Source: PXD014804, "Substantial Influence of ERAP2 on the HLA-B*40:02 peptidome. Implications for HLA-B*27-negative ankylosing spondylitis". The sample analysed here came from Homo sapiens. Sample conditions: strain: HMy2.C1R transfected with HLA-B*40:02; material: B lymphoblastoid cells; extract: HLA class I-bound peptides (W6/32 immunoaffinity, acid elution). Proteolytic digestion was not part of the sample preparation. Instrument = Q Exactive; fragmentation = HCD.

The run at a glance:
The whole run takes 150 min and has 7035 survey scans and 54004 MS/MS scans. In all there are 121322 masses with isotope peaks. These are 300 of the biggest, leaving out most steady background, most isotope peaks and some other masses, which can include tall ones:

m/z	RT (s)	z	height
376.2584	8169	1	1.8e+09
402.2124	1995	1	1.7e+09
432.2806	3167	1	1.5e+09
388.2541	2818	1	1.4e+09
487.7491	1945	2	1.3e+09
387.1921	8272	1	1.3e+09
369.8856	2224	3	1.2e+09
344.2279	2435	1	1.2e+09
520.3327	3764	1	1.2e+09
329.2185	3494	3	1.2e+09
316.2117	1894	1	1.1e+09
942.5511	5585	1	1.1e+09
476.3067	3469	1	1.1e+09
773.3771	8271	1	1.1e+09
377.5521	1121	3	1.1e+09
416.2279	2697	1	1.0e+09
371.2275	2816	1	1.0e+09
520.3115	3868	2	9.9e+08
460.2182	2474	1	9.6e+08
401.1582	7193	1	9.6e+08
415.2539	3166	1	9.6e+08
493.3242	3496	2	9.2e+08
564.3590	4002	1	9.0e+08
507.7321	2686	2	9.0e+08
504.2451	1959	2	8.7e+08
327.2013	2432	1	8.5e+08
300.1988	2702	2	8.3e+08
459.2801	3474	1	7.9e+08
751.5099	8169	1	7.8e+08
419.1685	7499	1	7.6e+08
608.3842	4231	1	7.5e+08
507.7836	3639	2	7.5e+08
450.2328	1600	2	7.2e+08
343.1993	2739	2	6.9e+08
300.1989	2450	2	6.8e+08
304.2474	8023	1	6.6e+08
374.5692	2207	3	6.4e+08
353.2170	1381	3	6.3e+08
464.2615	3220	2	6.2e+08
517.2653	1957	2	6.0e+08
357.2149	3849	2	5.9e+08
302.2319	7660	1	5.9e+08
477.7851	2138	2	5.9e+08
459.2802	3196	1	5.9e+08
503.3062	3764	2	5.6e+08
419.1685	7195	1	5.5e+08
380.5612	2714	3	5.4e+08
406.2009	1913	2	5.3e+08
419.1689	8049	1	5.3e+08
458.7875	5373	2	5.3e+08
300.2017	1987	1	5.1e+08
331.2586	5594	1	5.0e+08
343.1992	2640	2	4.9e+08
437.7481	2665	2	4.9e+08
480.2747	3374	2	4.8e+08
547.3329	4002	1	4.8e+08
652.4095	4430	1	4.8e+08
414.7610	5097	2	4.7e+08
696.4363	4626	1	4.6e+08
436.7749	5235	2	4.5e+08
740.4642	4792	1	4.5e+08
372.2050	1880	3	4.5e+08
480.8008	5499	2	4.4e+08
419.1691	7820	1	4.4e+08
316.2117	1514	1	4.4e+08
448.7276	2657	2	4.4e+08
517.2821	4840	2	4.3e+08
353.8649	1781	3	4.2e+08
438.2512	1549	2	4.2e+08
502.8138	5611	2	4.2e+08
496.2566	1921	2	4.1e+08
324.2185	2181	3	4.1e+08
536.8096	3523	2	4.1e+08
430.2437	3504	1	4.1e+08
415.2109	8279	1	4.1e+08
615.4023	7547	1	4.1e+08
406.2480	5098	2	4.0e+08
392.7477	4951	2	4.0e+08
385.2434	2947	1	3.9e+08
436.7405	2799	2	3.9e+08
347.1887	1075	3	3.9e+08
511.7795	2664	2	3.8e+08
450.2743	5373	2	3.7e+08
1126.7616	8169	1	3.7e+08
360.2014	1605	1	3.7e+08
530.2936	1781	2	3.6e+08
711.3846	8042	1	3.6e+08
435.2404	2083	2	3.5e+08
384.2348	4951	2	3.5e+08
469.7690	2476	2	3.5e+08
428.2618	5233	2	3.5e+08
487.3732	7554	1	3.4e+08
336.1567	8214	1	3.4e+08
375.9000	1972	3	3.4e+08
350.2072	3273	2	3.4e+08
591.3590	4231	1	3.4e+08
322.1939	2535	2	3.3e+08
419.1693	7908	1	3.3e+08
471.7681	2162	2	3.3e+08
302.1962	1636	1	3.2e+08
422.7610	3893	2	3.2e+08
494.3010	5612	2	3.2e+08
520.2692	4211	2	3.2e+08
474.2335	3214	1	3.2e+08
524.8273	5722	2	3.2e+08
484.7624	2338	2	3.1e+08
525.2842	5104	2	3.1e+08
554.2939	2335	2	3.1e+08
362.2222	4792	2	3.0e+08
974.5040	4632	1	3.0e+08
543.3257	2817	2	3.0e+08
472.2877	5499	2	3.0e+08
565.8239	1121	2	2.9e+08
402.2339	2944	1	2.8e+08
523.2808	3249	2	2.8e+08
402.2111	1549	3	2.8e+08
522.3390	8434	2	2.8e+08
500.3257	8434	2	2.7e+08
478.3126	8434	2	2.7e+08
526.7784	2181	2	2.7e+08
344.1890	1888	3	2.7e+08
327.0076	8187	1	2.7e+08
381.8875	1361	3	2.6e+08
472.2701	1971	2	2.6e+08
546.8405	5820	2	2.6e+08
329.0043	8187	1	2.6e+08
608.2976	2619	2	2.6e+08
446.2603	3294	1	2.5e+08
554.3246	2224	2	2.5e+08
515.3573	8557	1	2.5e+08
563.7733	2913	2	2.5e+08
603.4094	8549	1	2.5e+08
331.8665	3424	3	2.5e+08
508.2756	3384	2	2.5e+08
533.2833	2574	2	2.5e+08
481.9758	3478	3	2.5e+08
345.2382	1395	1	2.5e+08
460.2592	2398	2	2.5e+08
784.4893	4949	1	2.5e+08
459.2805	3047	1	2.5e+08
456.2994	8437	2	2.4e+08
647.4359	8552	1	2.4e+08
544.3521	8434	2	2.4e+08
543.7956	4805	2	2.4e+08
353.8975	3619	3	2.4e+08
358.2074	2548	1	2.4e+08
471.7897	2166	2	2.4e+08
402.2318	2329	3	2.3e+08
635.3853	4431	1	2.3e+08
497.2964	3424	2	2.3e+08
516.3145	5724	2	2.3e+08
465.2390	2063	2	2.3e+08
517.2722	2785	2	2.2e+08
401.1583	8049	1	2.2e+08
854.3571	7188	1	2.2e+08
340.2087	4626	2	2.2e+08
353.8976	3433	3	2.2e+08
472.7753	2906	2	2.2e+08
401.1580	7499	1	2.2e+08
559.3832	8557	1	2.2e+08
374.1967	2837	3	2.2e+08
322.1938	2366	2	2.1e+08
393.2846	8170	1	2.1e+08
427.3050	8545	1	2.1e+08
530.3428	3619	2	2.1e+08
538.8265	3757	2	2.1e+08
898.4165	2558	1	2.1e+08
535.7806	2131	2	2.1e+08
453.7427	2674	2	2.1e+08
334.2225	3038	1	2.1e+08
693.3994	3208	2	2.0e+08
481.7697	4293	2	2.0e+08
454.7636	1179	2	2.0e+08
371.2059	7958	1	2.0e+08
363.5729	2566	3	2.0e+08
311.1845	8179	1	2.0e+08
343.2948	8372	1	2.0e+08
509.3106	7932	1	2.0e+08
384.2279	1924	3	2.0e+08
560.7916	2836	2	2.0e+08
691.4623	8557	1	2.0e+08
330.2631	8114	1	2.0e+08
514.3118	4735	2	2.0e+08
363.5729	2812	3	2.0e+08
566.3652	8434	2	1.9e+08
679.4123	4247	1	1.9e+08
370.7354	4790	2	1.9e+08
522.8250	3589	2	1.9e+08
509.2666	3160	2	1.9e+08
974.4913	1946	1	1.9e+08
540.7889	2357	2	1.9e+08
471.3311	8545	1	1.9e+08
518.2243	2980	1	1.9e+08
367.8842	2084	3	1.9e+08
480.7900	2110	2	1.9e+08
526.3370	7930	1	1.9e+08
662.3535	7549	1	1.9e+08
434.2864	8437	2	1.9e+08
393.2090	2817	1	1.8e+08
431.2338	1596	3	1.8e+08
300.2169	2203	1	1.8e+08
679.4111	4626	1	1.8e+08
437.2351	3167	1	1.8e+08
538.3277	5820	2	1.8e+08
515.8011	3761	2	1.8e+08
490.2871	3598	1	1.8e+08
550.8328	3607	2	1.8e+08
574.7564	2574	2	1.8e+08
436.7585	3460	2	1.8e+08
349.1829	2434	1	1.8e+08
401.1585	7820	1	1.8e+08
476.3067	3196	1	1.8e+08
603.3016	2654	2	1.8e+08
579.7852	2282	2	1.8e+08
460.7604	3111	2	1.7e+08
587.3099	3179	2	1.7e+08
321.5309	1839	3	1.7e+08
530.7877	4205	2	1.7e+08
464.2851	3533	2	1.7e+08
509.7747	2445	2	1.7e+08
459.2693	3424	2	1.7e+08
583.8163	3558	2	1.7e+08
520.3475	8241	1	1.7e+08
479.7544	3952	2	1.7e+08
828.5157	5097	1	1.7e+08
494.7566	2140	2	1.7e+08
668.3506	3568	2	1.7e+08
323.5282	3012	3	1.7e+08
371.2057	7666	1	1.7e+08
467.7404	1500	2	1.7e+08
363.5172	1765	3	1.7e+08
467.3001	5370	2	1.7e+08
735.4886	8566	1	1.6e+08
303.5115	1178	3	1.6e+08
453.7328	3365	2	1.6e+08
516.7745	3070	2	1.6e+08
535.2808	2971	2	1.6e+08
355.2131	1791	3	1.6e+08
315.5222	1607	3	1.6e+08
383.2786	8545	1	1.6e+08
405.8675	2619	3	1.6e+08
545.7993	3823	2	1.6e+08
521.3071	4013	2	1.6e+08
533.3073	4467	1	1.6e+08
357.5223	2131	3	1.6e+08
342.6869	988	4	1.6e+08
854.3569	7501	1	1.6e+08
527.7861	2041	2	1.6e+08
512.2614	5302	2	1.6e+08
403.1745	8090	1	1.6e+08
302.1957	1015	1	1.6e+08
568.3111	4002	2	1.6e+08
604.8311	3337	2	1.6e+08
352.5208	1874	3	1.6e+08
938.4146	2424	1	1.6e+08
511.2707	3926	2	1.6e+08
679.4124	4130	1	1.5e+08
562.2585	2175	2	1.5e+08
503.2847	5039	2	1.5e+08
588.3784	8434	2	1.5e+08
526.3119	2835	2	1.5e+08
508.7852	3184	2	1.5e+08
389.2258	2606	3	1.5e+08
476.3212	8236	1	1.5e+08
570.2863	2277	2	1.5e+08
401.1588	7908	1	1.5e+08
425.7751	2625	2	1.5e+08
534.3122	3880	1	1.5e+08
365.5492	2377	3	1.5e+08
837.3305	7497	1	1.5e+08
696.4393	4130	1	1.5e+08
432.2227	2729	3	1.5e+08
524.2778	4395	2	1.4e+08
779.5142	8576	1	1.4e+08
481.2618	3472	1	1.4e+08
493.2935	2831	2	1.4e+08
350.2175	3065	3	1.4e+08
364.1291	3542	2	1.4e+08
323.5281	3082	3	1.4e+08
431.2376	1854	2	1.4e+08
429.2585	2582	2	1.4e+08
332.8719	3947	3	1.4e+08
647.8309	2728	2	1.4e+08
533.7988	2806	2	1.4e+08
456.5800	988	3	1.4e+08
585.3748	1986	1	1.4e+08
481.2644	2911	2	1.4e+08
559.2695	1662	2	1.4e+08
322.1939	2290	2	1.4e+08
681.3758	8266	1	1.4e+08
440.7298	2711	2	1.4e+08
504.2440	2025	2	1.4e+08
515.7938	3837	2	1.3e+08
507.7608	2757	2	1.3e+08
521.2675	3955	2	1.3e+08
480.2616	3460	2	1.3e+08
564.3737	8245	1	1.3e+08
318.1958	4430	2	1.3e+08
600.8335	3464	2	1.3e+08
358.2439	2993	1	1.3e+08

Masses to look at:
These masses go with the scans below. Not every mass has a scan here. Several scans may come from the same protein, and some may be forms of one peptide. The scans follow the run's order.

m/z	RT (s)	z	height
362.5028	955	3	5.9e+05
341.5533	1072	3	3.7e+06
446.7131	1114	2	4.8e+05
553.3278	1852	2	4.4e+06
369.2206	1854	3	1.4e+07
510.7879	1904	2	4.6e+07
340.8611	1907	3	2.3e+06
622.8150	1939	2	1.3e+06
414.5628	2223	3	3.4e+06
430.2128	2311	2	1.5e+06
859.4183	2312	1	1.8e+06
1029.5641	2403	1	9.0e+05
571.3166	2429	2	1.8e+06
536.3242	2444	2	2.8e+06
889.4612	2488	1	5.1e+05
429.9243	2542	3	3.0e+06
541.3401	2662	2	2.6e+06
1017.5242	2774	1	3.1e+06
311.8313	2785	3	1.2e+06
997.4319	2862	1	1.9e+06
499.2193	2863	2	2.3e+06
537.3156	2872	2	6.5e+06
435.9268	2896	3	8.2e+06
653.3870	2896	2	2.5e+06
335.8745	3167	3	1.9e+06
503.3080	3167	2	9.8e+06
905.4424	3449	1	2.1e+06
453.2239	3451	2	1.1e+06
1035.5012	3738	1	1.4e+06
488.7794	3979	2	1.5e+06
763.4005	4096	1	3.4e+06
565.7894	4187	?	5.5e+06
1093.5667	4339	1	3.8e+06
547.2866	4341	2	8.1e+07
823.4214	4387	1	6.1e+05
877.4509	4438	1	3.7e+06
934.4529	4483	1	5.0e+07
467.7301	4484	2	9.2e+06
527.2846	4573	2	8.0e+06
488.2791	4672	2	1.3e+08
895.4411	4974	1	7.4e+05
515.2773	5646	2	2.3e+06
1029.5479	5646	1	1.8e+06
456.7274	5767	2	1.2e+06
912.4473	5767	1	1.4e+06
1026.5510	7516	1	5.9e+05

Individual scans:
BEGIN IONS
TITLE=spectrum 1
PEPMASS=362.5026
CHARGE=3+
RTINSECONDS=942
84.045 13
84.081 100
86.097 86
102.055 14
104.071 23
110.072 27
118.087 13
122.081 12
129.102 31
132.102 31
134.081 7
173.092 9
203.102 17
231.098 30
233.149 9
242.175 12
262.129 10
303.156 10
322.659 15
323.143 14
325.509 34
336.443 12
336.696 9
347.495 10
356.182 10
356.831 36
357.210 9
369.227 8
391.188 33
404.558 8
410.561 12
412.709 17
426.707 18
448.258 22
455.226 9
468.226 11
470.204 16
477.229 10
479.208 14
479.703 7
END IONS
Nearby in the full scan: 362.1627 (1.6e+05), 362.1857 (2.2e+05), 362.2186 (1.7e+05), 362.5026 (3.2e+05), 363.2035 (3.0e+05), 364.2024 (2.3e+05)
Matches: no peptide assigned

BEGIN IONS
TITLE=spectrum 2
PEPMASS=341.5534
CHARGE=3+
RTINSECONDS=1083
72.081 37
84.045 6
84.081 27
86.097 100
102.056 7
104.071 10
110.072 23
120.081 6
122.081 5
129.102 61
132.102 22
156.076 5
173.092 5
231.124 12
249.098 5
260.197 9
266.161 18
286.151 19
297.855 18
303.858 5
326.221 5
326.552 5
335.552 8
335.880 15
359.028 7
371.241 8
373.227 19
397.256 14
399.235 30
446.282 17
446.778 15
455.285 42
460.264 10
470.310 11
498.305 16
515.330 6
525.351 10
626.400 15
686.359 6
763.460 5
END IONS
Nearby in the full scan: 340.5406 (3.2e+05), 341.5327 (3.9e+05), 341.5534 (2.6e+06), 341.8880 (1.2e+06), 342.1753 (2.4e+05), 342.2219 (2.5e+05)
Matches: {"RELVKHKL": 0.90, "RELVKHLK": 0.05}
Another sequence also explains some of the peaks.
Fragment matches under the best match: y1 = 132.102; y2 = 260.197; y3 = 397.256; y4 = 525.351; b2 = 286.151; b3 = 399.235; b4 = 498.305; b5 = 626.400; b6 = 763.460; b7++ = 446.282; b6-H2O++ = 373.227; a3 = 371.241; a4 = 470.310; prec-H2O+++ = 335.552; prec-NH3+++ = 335.880; KH internal = 266.161; immonium V = 72.081; immonium E-H2O = 84.045; immonium K-NH3 = 84.081; immonium L/I = 86.097; immonium E = 102.056; immonium H = 110.072

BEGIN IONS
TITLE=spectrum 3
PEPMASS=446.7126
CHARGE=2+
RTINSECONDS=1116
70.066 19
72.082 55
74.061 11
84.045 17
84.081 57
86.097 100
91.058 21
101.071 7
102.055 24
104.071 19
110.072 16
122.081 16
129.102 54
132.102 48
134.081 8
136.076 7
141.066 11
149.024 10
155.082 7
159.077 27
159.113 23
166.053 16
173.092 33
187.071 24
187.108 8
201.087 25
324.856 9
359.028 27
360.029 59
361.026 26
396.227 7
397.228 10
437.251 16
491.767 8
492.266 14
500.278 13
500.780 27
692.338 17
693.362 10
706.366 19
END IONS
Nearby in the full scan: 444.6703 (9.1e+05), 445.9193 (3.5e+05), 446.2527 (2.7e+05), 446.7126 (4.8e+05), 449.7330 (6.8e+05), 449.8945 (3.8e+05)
Matches: {"AEVRSPSM[+15.9949]": 0.50}
Fragment matches: y1 = 166.053; y6 = 692.338; b2 = 201.087; a2 = 173.092; immonium P = 70.066; immonium V = 72.082; immonium E-H2O = 84.045; immonium E = 102.055

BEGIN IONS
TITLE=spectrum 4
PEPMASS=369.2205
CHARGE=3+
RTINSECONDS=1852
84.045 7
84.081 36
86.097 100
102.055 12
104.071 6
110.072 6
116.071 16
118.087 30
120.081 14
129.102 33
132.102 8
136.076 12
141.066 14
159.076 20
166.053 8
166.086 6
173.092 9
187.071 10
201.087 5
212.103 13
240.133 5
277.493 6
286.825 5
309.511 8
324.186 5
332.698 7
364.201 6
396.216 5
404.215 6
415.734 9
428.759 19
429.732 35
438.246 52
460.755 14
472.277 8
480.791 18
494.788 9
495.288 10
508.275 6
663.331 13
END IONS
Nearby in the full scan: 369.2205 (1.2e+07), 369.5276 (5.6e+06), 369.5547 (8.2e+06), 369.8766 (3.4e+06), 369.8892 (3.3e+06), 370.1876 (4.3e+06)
Matches: {"KELRHPNIV": 0.90}
Fragment matches: y1 = 118.087; b5++ = 332.698; b7++ = 438.246; b8++ = 494.788; b2-H2O = 240.133; b5-NH3++ = 324.186; b7-NH3++ = 429.732; PN internal = 212.103; immonium E-H2O = 84.045; immonium K-NH3 = 84.081; immonium L/I = 86.097; immonium E = 102.055; immonium H = 110.072; b8++ isotope = 495.288

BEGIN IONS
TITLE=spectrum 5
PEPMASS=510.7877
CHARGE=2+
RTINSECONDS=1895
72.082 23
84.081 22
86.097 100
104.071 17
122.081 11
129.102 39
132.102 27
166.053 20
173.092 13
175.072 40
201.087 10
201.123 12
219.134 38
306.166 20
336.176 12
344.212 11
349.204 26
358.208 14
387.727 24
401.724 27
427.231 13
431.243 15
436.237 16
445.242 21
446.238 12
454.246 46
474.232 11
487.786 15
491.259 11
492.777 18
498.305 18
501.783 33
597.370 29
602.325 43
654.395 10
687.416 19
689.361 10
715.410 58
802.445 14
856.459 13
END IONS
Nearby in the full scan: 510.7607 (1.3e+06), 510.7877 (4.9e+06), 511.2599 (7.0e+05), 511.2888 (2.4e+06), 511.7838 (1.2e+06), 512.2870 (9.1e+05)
Matches: {"RESTKISSL": 0.99}
Fragment matches: y1 = 132.102; y2 = 219.134; y3 = 306.166; b4 = 474.232; b5 = 602.325; b6 = 715.410; b6++ = 358.208; b7 = 802.445; b7++ = 401.724; b8++ = 445.242; y2-H2O = 201.123; b6-H2O++ = 349.204; b8-H2O++ = 436.237; a4 = 446.238; a6 = 687.416; prec-H2O++ = 501.783; SS internal = 175.072; immonium K-NH3 = 84.081; immonium L/I = 86.097

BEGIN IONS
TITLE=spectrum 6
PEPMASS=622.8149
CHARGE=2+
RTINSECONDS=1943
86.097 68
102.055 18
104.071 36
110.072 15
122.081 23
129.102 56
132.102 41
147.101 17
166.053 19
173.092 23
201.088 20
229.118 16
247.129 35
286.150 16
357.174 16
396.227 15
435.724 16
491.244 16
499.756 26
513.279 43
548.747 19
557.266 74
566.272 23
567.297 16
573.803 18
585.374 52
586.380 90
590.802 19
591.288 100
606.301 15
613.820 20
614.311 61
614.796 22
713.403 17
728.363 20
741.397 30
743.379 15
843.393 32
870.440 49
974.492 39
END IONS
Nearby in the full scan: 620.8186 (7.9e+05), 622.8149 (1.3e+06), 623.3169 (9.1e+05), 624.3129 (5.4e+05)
Matches: {"REKNNVEQDL": 0.99}
Fragment matches: y1 = 132.102; y2 = 247.129; b2 = 286.150; b6 = 741.397; b7 = 870.440; b7++ = 435.724; b8++ = 499.756; b9++ = 557.266; y2-H2O = 229.118; y3-H2O = 357.174; b8-NH3++ = 491.244; b9-NH3++ = 548.747; a6 = 713.403; immonium L/I = 86.097; immonium E = 102.055

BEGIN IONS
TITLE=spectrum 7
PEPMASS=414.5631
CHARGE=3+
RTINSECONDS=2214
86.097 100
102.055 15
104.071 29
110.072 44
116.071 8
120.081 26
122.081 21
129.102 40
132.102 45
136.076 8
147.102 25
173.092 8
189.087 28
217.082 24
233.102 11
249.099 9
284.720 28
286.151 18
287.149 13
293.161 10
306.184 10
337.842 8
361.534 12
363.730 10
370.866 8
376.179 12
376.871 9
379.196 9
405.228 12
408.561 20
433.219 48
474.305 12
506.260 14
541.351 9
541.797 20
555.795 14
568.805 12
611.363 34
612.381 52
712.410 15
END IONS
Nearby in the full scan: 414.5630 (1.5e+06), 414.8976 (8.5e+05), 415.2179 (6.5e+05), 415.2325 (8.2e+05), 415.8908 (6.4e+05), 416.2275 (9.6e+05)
Matches: {"REFPTHRSVL": 0.99}
Fragment matches: y1 = 132.102; y4 = 474.305; y5 = 611.363; y5++ = 306.184; y6 = 712.410; b2 = 286.151; b3 = 433.219; b8++ = 506.260; b9++ = 555.795; b6-NH3++ = 376.179; prec-H2O+++ = 408.561; immonium L/I = 86.097; immonium E = 102.055; immonium H = 110.072; immonium F = 120.081

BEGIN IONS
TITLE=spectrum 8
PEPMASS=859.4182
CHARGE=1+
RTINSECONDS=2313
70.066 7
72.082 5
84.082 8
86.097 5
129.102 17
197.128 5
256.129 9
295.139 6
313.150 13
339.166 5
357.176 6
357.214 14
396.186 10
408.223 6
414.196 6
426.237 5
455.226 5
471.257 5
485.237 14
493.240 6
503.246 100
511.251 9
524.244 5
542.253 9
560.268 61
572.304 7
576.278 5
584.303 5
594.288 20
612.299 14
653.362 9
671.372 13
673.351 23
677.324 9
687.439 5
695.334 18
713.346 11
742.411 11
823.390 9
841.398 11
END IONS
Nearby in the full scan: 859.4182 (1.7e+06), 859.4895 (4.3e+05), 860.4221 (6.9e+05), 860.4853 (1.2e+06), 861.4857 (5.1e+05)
Matches: {"GELGPGTTGA": 0.99}
Fragment matches: y6 = 503.246; y7 = 560.268; y8 = 673.351; b4 = 357.176; b6 = 511.251; b7 = 612.299; b8 = 713.346; y6-H2O = 485.237; y7-H2O = 542.253; b6-H2O = 493.240; b7-H2O = 594.288; b8-H2O = 695.334; a7 = 584.303; prec-H2O = 841.398; PGT internal = 256.129; GPGT internal = 313.150; PGTTG internal = 414.196; immonium P = 70.066; immonium L/I = 86.097

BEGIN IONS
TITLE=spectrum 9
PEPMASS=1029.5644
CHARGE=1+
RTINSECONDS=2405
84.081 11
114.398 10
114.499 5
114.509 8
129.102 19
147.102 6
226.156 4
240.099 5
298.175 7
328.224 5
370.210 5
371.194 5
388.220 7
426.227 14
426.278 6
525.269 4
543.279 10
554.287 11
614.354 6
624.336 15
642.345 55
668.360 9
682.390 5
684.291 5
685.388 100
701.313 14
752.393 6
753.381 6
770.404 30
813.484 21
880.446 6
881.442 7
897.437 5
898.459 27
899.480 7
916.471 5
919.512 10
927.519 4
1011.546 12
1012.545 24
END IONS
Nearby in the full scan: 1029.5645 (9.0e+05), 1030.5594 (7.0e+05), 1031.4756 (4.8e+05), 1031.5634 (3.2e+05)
Matches: {"SEKPTVQQL": 0.90}
Fragment matches: y3 = 388.220; y6 = 685.388; y7 = 813.484; b5 = 543.279; b6 = 642.345; b7 = 770.404; b8 = 898.459; y3-H2O = 370.210; y6-NH3 = 668.360; b5-H2O = 525.269; b6-H2O = 624.336; b7-H2O = 752.393; b7-NH3 = 753.381; b8-H2O = 880.446; b8-NH3 = 881.442; a6 = 614.354; prec-H2O = 1011.546; KP internal = 226.156; PTV internal = 298.175; immonium K-NH3 = 84.081

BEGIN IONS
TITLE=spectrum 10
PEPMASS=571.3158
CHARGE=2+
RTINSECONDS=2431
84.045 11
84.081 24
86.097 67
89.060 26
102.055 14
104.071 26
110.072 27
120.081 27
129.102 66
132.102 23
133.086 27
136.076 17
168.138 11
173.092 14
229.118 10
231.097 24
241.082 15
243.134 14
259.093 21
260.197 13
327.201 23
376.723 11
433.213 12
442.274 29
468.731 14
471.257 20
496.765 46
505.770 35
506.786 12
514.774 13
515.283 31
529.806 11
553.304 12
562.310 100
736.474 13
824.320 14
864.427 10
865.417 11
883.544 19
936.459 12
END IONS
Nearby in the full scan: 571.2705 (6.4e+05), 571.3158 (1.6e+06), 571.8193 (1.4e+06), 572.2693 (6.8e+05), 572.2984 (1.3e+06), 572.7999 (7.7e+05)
Matches: {"EEFGKKYKL": 0.99}
Fragment matches: y1 = 132.102; y2 = 260.197; y6 = 736.474; y7 = 883.544; y7++ = 442.274; b2 = 259.093; b8++ = 505.770; b2-H2O = 241.082; b7-H2O = 864.427; b7-NH3 = 865.417; b7-NH3++ = 433.213; b8-H2O++ = 496.765; a1 = 102.055; a2 = 231.097; prec-H2O++ = 562.310; immonium E-H2O = 84.045; immonium K-NH3 = 84.081; immonium L/I = 86.097; immonium F = 120.081; immonium Y = 136.076

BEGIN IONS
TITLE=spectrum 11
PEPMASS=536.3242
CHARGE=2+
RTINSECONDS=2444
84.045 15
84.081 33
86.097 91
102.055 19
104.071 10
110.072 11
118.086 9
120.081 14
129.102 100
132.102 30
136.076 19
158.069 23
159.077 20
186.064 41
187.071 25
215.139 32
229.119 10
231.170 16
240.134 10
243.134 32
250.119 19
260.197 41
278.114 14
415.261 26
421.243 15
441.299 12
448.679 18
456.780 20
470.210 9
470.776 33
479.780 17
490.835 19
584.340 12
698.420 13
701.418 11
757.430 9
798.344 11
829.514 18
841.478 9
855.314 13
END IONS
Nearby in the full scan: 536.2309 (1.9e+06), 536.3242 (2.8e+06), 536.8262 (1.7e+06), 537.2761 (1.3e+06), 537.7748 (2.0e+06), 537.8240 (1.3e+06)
Matches: {"LEKNVKEVL": 0.99}
Fragment matches: y1 = 132.102; y2 = 231.170; y6 = 701.418; y7 = 829.514; y7++ = 415.261; y8++ = 479.780; b2 = 243.134; b5 = 584.340; b7 = 841.478; b7++ = 421.243; b8++ = 470.776; a2 = 215.139; immonium E-H2O = 84.045; immonium K-NH3 = 84.081; immonium L/I = 86.097; immonium E = 102.055

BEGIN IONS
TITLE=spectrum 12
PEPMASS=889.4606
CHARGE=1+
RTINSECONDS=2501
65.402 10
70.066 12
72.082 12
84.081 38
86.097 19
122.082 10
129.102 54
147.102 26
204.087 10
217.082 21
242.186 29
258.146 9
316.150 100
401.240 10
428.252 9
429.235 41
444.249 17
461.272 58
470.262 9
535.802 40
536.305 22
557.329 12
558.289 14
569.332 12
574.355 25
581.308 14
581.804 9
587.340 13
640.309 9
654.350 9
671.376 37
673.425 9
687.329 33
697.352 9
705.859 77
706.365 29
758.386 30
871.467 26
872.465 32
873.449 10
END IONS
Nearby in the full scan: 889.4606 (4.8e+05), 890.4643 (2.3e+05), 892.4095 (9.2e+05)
Matches: {"KEGLSGDAL": 0.85}
Fragment matches: b2 = 258.146; b4 = 428.252; b7 = 687.329; prec-H2O = 871.467; immonium K-NH3 = 84.081; immonium L/I = 86.097

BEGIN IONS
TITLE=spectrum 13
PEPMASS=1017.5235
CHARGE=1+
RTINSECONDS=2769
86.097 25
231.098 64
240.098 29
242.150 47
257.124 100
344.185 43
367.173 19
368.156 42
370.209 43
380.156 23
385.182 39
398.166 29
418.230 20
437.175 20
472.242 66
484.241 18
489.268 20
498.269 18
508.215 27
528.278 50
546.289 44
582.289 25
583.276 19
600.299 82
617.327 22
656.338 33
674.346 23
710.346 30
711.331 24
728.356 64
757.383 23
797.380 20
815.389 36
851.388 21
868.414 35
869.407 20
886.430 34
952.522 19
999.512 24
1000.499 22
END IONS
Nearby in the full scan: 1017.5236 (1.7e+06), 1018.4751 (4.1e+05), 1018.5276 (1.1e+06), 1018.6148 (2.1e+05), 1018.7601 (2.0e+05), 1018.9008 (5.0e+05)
Matches: {"TEIQQQSAL": 0.99}
Fragment matches: y4 = 418.230; y5 = 546.289; y6 = 674.346; b2 = 231.098; b3 = 344.185; b4 = 472.242; b5 = 600.299; b6 = 728.356; b7 = 815.389; b8 = 886.430; y5-H2O = 528.278; y6-H2O = 656.338; b5-H2O = 582.289; b5-NH3 = 583.276; b6-H2O = 710.346; b6-NH3 = 711.331; b7-H2O = 797.380; b8-H2O = 868.414; b8-NH3 = 869.407; prec-H2O = 999.512; prec-NH3 = 1000.499; IQ internal = 242.150; QQ internal = 257.124; IQQ internal = 370.209; QQQ internal = 385.182; IQQQ internal = 498.269; immonium L/I = 86.097

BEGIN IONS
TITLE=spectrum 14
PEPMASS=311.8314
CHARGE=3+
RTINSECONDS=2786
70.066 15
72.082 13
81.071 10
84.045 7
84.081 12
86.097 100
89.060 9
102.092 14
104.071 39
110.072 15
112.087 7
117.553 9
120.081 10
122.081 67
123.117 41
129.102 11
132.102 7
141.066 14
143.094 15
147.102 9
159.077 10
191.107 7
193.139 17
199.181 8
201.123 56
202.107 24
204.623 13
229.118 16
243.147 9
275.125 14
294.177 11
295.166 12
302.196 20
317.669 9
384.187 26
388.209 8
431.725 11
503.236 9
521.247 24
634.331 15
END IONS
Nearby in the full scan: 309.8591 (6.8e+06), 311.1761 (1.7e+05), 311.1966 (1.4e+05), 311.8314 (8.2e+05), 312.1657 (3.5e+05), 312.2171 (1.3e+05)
Matches: {"ADLIHHDL": 0.99}
Fragment matches: y1 = 132.102; y3 = 384.187; y4 = 521.247; y5 = 634.331; y5++ = 317.669; y7++ = 431.725; y2-H2O = 229.118; y4-H2O = 503.236; a2 = 159.077; IHH internal = 388.209; immonium L/I = 86.097; immonium H = 110.072

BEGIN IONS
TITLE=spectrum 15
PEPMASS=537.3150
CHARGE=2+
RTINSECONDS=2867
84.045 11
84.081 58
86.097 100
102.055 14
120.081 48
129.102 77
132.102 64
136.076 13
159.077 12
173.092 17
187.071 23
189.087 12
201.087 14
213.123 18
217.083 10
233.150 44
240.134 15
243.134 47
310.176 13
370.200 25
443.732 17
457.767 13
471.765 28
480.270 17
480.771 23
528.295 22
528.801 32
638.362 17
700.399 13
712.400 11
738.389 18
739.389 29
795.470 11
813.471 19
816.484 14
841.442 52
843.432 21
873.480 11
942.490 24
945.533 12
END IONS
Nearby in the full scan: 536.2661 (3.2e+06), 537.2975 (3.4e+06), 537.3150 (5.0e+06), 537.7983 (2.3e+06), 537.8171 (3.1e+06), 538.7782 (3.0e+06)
Matches: {"KELSKNLEL": 0.50, "KELNSKLEL": 0.40}
Another sequence also explains some of the peaks.
Fragment matches under the best match: y1 = 132.102; y7 = 816.484; y8 = 945.533; b6 = 700.399; b7 = 813.471; b8++ = 471.765; y2-H2O = 243.134; b2-H2O = 240.134; b7-H2O = 795.470; prec-NH3++ = 528.801; immonium E-H2O = 84.045; immonium K-NH3 = 84.081; immonium L/I = 86.097; immonium E = 102.055

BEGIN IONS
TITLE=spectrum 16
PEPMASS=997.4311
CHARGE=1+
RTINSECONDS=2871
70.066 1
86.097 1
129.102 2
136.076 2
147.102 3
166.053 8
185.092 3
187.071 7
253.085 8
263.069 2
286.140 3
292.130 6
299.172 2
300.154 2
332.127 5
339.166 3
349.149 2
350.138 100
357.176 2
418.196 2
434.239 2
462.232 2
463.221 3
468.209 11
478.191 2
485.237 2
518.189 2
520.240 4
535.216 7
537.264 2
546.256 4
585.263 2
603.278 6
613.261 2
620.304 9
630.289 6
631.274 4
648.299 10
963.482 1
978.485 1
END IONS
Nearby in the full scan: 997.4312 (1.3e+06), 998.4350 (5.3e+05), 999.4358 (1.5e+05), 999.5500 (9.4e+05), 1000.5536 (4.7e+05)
Matches: {"GEYQGIPSM[+15.9949]": 0.99}
Fragment matches: y1 = 166.053; y2 = 253.085; y4 = 463.221; y5 = 520.240; b2 = 187.071; b3 = 350.138; b4 = 478.191; b5 = 535.216; b6 = 648.299; y3-CH4SO = 286.140; y3-H2O = 332.127; b5-NH3 = 518.189; b6-H2O = 630.289; b6-NH3 = 631.274; a6 = 620.304; PS internal = 185.092; YQ internal = 292.130; QGI internal = 299.172; YQG internal = 349.149; YQGI internal = 462.232; immonium P = 70.066; immonium L/I = 86.097; immonium Y = 136.076

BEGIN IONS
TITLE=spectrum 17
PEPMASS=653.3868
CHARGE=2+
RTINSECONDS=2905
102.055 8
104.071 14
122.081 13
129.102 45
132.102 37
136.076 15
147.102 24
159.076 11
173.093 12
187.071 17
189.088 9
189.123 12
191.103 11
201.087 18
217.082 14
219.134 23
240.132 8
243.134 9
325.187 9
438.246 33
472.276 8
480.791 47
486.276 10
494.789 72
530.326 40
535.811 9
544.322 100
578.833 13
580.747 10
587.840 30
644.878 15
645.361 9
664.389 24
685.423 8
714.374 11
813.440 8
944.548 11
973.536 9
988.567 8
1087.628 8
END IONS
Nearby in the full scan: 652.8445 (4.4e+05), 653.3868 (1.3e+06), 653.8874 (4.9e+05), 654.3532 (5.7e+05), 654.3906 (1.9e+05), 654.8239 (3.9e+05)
Matches: {"KELRHPNIVSL": 0.99}
Fragment matches: y1 = 132.102; y2 = 219.134; b5 = 664.389; b7++ = 438.246; b8 = 988.567; b8++ = 494.789; b9 = 1087.628; b9++ = 544.322; b10++ = 587.840; b2-H2O = 240.132; b8-NH3++ = 486.276; b9-NH3++ = 535.811; b10-H2O++ = 578.833; prec-NH3++ = 644.878; EL internal = 243.134; PNI internal = 325.187; immonium E = 102.055

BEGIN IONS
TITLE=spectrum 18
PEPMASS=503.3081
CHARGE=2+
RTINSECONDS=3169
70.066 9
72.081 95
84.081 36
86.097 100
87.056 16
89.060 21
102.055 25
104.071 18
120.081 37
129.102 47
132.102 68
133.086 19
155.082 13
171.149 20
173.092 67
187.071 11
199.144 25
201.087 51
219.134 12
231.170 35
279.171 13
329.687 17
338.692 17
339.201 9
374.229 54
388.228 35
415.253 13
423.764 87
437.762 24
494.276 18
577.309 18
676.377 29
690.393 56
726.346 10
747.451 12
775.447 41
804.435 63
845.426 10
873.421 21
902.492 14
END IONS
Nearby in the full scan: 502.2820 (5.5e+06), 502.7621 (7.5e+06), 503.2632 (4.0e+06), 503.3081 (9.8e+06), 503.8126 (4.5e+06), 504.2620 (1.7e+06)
Matches: {"REYKVVVL": 0.95}
Fragment matches: y1 = 132.102; y2 = 231.170; b4 = 577.309; b5 = 676.377; b5++ = 338.692; b6 = 775.447; b6++ = 388.228; b7++ = 437.762; b5-H2O++ = 329.687; a6 = 747.451; immonium V = 72.081; immonium K-NH3 = 84.081; immonium L/I = 86.097; immonium E = 102.055

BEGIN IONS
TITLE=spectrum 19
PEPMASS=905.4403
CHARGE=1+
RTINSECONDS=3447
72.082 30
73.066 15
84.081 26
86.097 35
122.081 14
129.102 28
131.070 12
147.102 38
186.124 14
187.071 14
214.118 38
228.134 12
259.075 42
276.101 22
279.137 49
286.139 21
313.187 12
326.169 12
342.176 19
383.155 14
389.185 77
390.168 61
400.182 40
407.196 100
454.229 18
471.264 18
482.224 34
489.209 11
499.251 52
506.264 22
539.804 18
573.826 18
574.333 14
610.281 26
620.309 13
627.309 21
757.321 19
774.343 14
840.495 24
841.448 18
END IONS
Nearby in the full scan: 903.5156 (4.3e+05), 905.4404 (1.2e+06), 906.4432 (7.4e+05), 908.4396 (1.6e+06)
Matches: {"GEVNVQM[+15.9949]L": 0.99}
Fragment matches: y2 = 279.137; y3 = 407.196; y4 = 506.264; y5 = 620.309; b2 = 187.071; b3 = 286.139; b4 = 400.182; b5 = 499.251; b6 = 627.309; b7 = 774.343; y3-H2O = 389.185; b4-NH3 = 383.155; b5-NH3 = 482.224; b6-NH3 = 610.281; b7-NH3 = 757.321; VN-CO internal = 186.124; VN internal = 214.118; VQ internal = 228.134; QM[+15.9949] internal = 276.101; VNV internal = 313.187; NVQ internal = 342.176; NVQM[+15.9949] internal = 489.209; immonium V = 72.082; immonium L/I = 86.097

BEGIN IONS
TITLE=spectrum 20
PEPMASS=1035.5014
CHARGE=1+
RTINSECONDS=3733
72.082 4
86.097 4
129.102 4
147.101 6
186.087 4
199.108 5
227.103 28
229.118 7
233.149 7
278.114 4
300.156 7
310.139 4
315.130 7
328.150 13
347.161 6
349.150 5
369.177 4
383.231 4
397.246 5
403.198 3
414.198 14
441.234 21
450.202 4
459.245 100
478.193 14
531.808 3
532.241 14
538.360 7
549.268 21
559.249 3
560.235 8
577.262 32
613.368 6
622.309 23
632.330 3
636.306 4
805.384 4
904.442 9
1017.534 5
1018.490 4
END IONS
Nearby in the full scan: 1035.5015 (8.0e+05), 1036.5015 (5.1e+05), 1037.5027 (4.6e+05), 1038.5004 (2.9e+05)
Matches: {"VEANYPETL": 0.99}
Fragment matches: y2 = 233.149; y4 = 459.245; y5 = 622.309; b2 = 229.118; b3 = 300.156; b4 = 414.198; b5 = 577.262; y4-H2O = 441.234; b5-H2O = 559.249; b5-NH3 = 560.235; a5 = 549.268; AN internal = 186.087; PE-CO internal = 199.108; PE internal = 227.103; NY internal = 278.114; PET-H2O internal = 310.139; EAN internal = 315.130; PET internal = 328.150; ANY internal = 349.150; EANY internal = 478.193; immonium V = 72.082; immonium L/I = 86.097

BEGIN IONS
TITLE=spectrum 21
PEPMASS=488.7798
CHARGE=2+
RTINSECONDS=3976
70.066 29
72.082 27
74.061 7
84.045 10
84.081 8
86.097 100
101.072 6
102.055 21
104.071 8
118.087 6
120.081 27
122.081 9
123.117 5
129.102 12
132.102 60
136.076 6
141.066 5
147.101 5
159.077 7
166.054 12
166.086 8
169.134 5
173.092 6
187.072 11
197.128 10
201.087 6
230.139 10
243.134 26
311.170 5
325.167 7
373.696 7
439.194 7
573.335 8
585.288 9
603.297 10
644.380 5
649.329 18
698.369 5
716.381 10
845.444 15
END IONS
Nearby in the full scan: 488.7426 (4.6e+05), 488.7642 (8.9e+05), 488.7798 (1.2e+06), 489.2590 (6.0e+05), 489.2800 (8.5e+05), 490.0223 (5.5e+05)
Matches: {"TEAHPLPVL": 0.90}
Fragment matches: y1 = 132.102; b4 = 439.194; b6 = 649.329; b6++ = 325.167; b7++ = 373.696; b8 = 845.444; a1 = 74.061; PV-CO internal = 169.134; EA-CO internal = 173.092; PV internal = 197.128; EA internal = 201.087; immonium P = 70.066; immonium V = 72.082; immonium E-H2O = 84.045; immonium L/I = 86.097; immonium E = 102.055

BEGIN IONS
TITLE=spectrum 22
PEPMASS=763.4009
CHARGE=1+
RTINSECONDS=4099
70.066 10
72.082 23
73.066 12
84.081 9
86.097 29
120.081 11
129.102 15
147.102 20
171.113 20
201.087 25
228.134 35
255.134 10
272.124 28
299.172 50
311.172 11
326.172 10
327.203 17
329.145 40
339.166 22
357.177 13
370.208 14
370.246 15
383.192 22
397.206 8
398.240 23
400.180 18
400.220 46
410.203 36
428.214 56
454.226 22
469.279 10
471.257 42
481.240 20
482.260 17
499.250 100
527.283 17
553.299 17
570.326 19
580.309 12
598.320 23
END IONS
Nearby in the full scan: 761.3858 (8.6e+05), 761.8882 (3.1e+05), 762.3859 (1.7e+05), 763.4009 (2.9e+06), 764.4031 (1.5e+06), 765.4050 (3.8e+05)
Matches: {"AEAGVAVF": 0.99}
Fragment matches: b2 = 201.087; b3 = 272.124; b4 = 329.145; b5 = 428.214; b6 = 499.250; b7 = 598.320; b5-H2O = 410.203; b6-H2O = 481.240; b7-H2O = 580.309; a5 = 400.220; a6 = 471.257; a7 = 570.326; AGV internal = 228.134; AGVA internal = 299.172; GVAV internal = 327.203; EAGV internal = 357.177; immonium V = 72.082; immonium F = 120.081

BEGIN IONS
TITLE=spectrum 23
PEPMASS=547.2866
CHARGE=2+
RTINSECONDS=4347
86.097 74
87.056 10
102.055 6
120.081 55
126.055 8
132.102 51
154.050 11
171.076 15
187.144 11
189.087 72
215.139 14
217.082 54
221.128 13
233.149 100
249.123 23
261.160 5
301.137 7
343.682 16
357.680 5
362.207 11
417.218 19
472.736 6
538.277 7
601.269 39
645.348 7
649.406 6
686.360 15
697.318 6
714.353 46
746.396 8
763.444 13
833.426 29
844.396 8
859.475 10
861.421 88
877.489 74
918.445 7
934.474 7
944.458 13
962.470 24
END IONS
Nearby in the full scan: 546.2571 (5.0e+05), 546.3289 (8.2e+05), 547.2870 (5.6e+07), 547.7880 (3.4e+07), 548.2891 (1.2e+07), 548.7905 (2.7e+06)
Matches: {"SENNRIFTL": 0.99}
Fragment matches: y1 = 132.102; y2 = 233.149; y5 = 649.406; y6 = 763.444; y7 = 877.489; b2 = 217.082; b5 = 601.269; b5++ = 301.137; b6 = 714.353; b6++ = 357.680; b7 = 861.421; b8 = 962.470; y2-H2O = 215.139; y3-H2O = 362.207; y7-H2O = 859.475; b7-NH3 = 844.396; b8-H2O = 944.458; b8-H2O++ = 472.736; a2 = 189.087; a6 = 686.360; a7 = 833.426; a8 = 934.474; prec-H2O++ = 538.277; FT-CO internal = 221.128; FT internal = 249.123; IF internal = 261.160; immonium L/I = 86.097; immonium N = 87.056; immonium E = 102.055; immonium F = 120.081

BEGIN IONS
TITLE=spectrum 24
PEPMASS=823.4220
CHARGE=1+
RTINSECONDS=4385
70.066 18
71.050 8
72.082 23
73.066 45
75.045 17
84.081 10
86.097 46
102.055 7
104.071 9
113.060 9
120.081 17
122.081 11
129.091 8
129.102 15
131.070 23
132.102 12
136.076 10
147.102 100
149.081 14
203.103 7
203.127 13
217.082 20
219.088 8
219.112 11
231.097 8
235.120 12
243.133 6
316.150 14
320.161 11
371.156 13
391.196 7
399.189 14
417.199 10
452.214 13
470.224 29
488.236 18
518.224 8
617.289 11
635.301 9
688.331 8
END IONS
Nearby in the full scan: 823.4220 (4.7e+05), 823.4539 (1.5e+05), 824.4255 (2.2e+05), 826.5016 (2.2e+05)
Matches: {"SEVTAFAV": 0.99}
Fragment matches: b2 = 217.082; b3 = 316.150; b4 = 417.199; b5 = 488.236; b6 = 635.301; b4-H2O = 399.189; b5-H2O = 470.224; b6-H2O = 617.289; b7-H2O = 688.331; TAF internal = 320.161; TAFA internal = 391.196; immonium V = 72.082; immonium E = 102.055; immonium F = 120.081

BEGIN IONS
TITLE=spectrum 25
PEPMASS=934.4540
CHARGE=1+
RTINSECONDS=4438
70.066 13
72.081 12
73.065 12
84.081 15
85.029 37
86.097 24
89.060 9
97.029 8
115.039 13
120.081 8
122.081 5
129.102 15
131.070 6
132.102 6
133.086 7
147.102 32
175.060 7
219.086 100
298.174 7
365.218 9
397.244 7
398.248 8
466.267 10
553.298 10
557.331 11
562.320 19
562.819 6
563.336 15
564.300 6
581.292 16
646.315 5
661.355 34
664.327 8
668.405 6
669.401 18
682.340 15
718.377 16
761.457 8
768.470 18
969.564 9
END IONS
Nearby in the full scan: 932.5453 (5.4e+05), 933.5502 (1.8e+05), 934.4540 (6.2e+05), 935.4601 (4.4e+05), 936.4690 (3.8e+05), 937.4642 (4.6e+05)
Matches: {"SEGPPLTSF": 0.99}
Fragment matches: y5 = 564.300; y6 = 661.355; y7 = 718.377; b6 = 581.292; b7 = 682.340; b7-H2O = 664.327; a6 = 553.298; GPPL internal = 365.218; immonium P = 70.066; immonium L/I = 86.097; immonium F = 120.081

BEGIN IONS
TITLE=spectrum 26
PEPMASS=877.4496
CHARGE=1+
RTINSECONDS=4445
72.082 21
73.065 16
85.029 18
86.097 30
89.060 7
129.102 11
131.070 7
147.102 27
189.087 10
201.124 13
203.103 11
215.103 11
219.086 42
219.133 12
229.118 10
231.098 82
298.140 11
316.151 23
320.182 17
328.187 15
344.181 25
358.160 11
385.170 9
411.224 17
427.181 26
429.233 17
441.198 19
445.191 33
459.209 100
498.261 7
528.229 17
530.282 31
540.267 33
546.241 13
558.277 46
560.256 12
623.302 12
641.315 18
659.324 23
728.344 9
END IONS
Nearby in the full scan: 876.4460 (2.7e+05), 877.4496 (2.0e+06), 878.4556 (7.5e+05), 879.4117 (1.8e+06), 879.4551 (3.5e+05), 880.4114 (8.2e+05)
Matches: {"TEIDVTSL": 0.99}
Fragment matches: y2 = 219.133; y3 = 320.182; b2 = 231.098; b3 = 344.181; b4 = 459.209; b5 = 558.277; b6 = 659.324; y2-H2O = 201.124; b4-H2O = 441.198; b5-H2O = 540.267; b6-H2O = 641.315; b7-H2O = 728.344; a2 = 203.103; a5 = 530.282; TS internal = 189.087; DV internal = 215.103; ID internal = 229.118; DVT-H2O internal = 298.140; DVT internal = 316.151; IDV internal = 328.187; EID internal = 358.160; IDVT internal = 429.233; immonium V = 72.082; immonium L/I = 86.097

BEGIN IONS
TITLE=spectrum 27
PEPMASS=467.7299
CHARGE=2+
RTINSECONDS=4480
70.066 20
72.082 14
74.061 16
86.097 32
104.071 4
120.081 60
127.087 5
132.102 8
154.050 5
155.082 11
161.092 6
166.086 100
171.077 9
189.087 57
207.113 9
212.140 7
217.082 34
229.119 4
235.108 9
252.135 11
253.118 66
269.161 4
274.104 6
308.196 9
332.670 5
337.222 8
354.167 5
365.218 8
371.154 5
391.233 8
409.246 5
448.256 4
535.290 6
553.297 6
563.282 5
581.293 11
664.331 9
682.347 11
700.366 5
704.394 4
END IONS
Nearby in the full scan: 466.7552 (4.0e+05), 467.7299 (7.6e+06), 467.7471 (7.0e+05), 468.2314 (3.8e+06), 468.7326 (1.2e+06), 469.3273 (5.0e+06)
Matches: {"SEGPPLTSF": 0.99}
Fragment matches: y1 = 166.086; y2 = 253.118; y3 = 354.167; b2 = 217.082; b3 = 274.104; b4 = 371.154; b6 = 581.293; b7 = 682.347; y2-H2O = 235.108; y7-H2O = 700.366; b6-H2O = 563.282; b7-H2O = 664.331; a2 = 189.087; a6 = 553.297; GP-CO internal = 127.087; GP internal = 155.082; GPP internal = 252.135; PPL internal = 308.196; GPPL internal = 365.218; PPLT internal = 409.246; immonium P = 70.066; immonium T = 74.061; immonium L/I = 86.097; immonium F = 120.081

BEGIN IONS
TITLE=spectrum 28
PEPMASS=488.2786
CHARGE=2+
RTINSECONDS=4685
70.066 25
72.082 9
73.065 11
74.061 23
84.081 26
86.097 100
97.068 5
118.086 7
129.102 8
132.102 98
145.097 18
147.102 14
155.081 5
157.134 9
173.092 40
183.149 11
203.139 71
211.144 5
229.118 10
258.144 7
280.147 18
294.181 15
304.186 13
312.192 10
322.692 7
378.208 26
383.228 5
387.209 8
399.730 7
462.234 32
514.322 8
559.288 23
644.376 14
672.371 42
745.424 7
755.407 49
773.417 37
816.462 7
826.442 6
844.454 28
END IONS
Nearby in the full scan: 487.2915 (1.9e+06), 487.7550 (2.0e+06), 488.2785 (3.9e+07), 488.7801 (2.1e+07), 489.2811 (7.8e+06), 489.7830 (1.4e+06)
Matches: {"KEGFPITAI": 0.60, "KEGFPITAL": 0.35}
The I/L forms fit the peaks equally well.
Fragment matches under the best match: y1 = 132.102; y2 = 203.139; y3 = 304.186; y5 = 514.322; b2 = 258.144; b4 = 462.234; b5 = 559.288; b5++ = 280.147; b6 = 672.371; b7 = 773.417; b7++ = 387.209; b8 = 844.454; b7-H2O = 755.407; b7-H2O++ = 378.208; b8-H2O = 826.442; a6 = 644.376; a7 = 745.424; a8 = 816.462; TA-CO internal = 145.097; TA-H2O internal = 155.081; TA internal = 173.092; PI-CO internal = 183.149; PI internal = 211.144; PIT-H2O internal = 294.181; PIT internal = 312.192; PITA internal = 383.228; immonium P = 70.066; immonium T = 74.061; immonium K-NH3 = 84.081; immonium L/I = 86.097

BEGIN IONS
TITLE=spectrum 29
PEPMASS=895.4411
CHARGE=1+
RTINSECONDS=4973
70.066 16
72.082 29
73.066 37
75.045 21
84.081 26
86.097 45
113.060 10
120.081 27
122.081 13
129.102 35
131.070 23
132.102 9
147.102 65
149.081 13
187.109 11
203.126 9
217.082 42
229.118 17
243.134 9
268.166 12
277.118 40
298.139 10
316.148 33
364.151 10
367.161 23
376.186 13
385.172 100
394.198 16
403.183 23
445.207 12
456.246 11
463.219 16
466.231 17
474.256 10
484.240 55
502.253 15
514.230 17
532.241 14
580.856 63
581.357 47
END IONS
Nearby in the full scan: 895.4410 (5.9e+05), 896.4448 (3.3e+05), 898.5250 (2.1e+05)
Matches: {"SEVSVFEV": 0.90}
Fragment matches: y3 = 394.198; b2 = 217.082; b3 = 316.148; b4 = 403.183; b5 = 502.253; y2-H2O = 229.118; y3-H2O = 376.186; b4-H2O = 385.172; b5-H2O = 484.240; a5 = 474.256; SVFE internal = 463.219; immonium V = 72.082; immonium F = 120.081

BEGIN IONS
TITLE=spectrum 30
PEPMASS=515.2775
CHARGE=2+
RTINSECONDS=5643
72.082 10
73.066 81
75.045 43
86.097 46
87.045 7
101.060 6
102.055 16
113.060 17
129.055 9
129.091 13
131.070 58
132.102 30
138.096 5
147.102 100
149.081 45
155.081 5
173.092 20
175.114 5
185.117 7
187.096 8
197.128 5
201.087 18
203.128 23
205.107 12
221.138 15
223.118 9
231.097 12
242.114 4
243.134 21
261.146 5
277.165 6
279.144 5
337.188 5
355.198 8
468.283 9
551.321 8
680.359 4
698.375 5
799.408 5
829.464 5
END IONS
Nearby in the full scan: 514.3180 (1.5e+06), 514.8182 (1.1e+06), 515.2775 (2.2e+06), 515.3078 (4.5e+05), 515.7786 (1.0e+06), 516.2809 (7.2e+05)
Matches: {"AEPGSILTEL": 0.90}
Fragment matches: y1 = 132.102; y2 = 261.146; y8 = 829.464; b2 = 201.087; y2-H2O = 243.134; a2 = 173.092; PGS internal = 242.114; PGSI internal = 355.198; PGSIL internal = 468.283; immonium L/I = 86.097; immonium E = 102.055

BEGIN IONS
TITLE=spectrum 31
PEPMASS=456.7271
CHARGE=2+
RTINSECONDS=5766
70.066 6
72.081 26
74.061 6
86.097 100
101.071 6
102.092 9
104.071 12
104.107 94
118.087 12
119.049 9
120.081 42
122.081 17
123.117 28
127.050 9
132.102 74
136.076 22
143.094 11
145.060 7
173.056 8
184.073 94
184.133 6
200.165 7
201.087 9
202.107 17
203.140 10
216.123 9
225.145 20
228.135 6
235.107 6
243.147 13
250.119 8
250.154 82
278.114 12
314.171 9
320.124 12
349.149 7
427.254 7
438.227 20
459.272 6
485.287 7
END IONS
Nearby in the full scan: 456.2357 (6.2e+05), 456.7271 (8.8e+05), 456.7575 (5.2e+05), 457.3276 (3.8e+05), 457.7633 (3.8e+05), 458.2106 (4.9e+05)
Matches: {"GDFLNYAL": 0.90}
Fragment matches: y1 = 132.102; y2 = 203.140; b2 = 173.056; b3 = 320.124; a2 = 145.060; NYA internal = 349.149; immonium L/I = 86.097; immonium F = 120.081; immonium Y = 136.076

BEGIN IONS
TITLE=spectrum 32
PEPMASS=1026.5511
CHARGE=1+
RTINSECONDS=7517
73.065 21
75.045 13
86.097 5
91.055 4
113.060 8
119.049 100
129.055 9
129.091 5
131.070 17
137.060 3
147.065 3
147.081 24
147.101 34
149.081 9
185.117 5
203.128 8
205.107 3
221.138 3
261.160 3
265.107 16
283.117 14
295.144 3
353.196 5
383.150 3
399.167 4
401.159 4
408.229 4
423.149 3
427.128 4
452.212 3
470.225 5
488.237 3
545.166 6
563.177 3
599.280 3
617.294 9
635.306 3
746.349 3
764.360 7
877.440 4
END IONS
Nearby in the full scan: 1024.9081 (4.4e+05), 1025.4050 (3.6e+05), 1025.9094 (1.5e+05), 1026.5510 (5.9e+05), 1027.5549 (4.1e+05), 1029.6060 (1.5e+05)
Matches: {"LGSTEFFLL": 0.65, "TEGSLFFLL": 0.20}
Another sequence also explains some of the peaks.
Fragment matches under the best match: b5 = 488.237; b6 = 635.306; b5-H2O = 470.225; b6-H2O = 617.294; b7-H2O = 764.360; b8-H2O = 877.440; immonium L/I = 86.097

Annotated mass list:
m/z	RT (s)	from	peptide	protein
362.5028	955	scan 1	no label	-
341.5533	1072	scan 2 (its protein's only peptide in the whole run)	RELVKHKL	RIOK2 (rests on one peptide)
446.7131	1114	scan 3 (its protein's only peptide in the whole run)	AEVRSPSM[+15.9949] (uncertain)	KNTC1, if the peptide is right (rests on one peptide)
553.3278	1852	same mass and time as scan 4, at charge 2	KELRHPNIV	CDK1
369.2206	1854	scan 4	KELRHPNIV	CDK1
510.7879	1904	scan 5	RESTKISSL	TTF2
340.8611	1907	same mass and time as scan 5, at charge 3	RESTKISSL	TTF2
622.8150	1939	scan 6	REKNNVEQDL	EPS15
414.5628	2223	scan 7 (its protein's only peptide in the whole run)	REFPTHRSVL	ZBTB7A (rests on one peptide)
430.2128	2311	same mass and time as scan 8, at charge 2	GELGPGTTGA	CDK12
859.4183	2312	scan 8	GELGPGTTGA	CDK12
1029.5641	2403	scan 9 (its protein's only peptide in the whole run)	SEKPTVQQL	PLAA (rests on one peptide)
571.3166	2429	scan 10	EEFGKKYKL	HSPA4
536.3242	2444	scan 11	LEKNVKEVL	OPA1
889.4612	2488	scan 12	KEGLSGDAL	SEC14L1
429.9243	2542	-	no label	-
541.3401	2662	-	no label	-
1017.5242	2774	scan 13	TEIQQQSAL	SRPRA
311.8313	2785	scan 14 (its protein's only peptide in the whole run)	ADLIHHDL	MED13 (rests on one peptide)
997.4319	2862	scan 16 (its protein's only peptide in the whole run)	GEYQGIPSM[+15.9949]	SV2C (rests on one peptide)
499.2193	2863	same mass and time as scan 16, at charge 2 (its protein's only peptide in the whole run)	GEYQGIPSM[+15.9949]	SV2C (rests on one peptide)
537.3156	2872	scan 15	KELSKNLEL (uncertain)	-
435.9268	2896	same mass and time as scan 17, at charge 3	KELRHPNIVSL	CDK1
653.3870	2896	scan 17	KELRHPNIVSL	CDK1
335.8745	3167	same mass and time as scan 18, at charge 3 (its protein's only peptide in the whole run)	REYKVVVL	RAP2A (or a close relative) (rests on one peptide)
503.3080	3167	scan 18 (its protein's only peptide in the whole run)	REYKVVVL	RAP2A (or a close relative) (rests on one peptide)
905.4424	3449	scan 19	GEVNVQM[+15.9949]L	UBR5
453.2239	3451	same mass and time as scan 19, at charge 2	GEVNVQM[+15.9949]L	UBR5
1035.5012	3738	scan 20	VEANYPETL	SEC14L1
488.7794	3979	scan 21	TEAHPLPVL	MAN1A2
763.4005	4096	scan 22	AEAGVAVF	AHCYL1
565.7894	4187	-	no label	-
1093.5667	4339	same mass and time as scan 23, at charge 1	SENNRIFTL	ADK
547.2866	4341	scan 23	SENNRIFTL	ADK
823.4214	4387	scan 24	SEVTAFAV	ADK
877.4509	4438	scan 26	TEIDVTSL	AHCYL1
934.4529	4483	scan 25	SEGPPLTSF	UBR5
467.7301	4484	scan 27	SEGPPLTSF	UBR5
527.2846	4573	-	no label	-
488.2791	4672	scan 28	KEGFPITAI (I or L uncertain)	CDK12 (or a close relative)
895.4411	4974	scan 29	SEVSVFEV	MAN1A2
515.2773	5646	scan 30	AEPGSILTEL	UBR5
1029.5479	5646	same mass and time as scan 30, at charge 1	AEPGSILTEL	UBR5
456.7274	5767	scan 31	GDFLNYAL	UBR5
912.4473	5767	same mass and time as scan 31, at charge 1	GDFLNYAL	UBR5
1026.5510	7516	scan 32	LGSTEFFLL (uncertain)	-

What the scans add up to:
- Scans 4 and 17: 2 peptides of Cyclin-dependent kinase 1 (CDK1, P06493). These scans cover residues 56-66 of its 297 residues.
- Scans 8 and 28: 2 peptides of Cyclin-dependent kinase 12 (CDK12, Q9NYV4). These scans cover residues 764-772 and 1441-1450 of its 1490 residues. 1 of the peptides could also come from a close relative.
- Scans 12 and 20: 2 peptides of SEC14-like protein 1 (SEC14L1, Q92503). These scans cover residues 214-222 and 421-429 of its 715 residues.
- Scans 19, 25, 27, 30 and 31: 4 peptides of E3 ubiquitin-protein ligase UBR5 (UBR5, O95071). These scans cover residues 1915-1922, 2161-2169, 2206-2215 and 2683-2690 of its 2799 residues.
- Scans 21 and 29: 2 peptides of Mannosyl-oligosaccharide 1,2-alpha-mannosidase IB (MAN1A2, O60476). These scans cover residues 260-267 and 619-627 of its 641 residues.
- Scans 22 and 26: 2 peptides of S-adenosylhomocysteine hydrolase-like protein 1 (AHCYL1, O43865). These scans cover residues 191-198 and 402-409 of its 530 residues.
- Scans 23 and 24: 2 peptides of Adenosine kinase (ADK, P55263). These scans cover residues 204-212 and 294-301 of its 362 residues.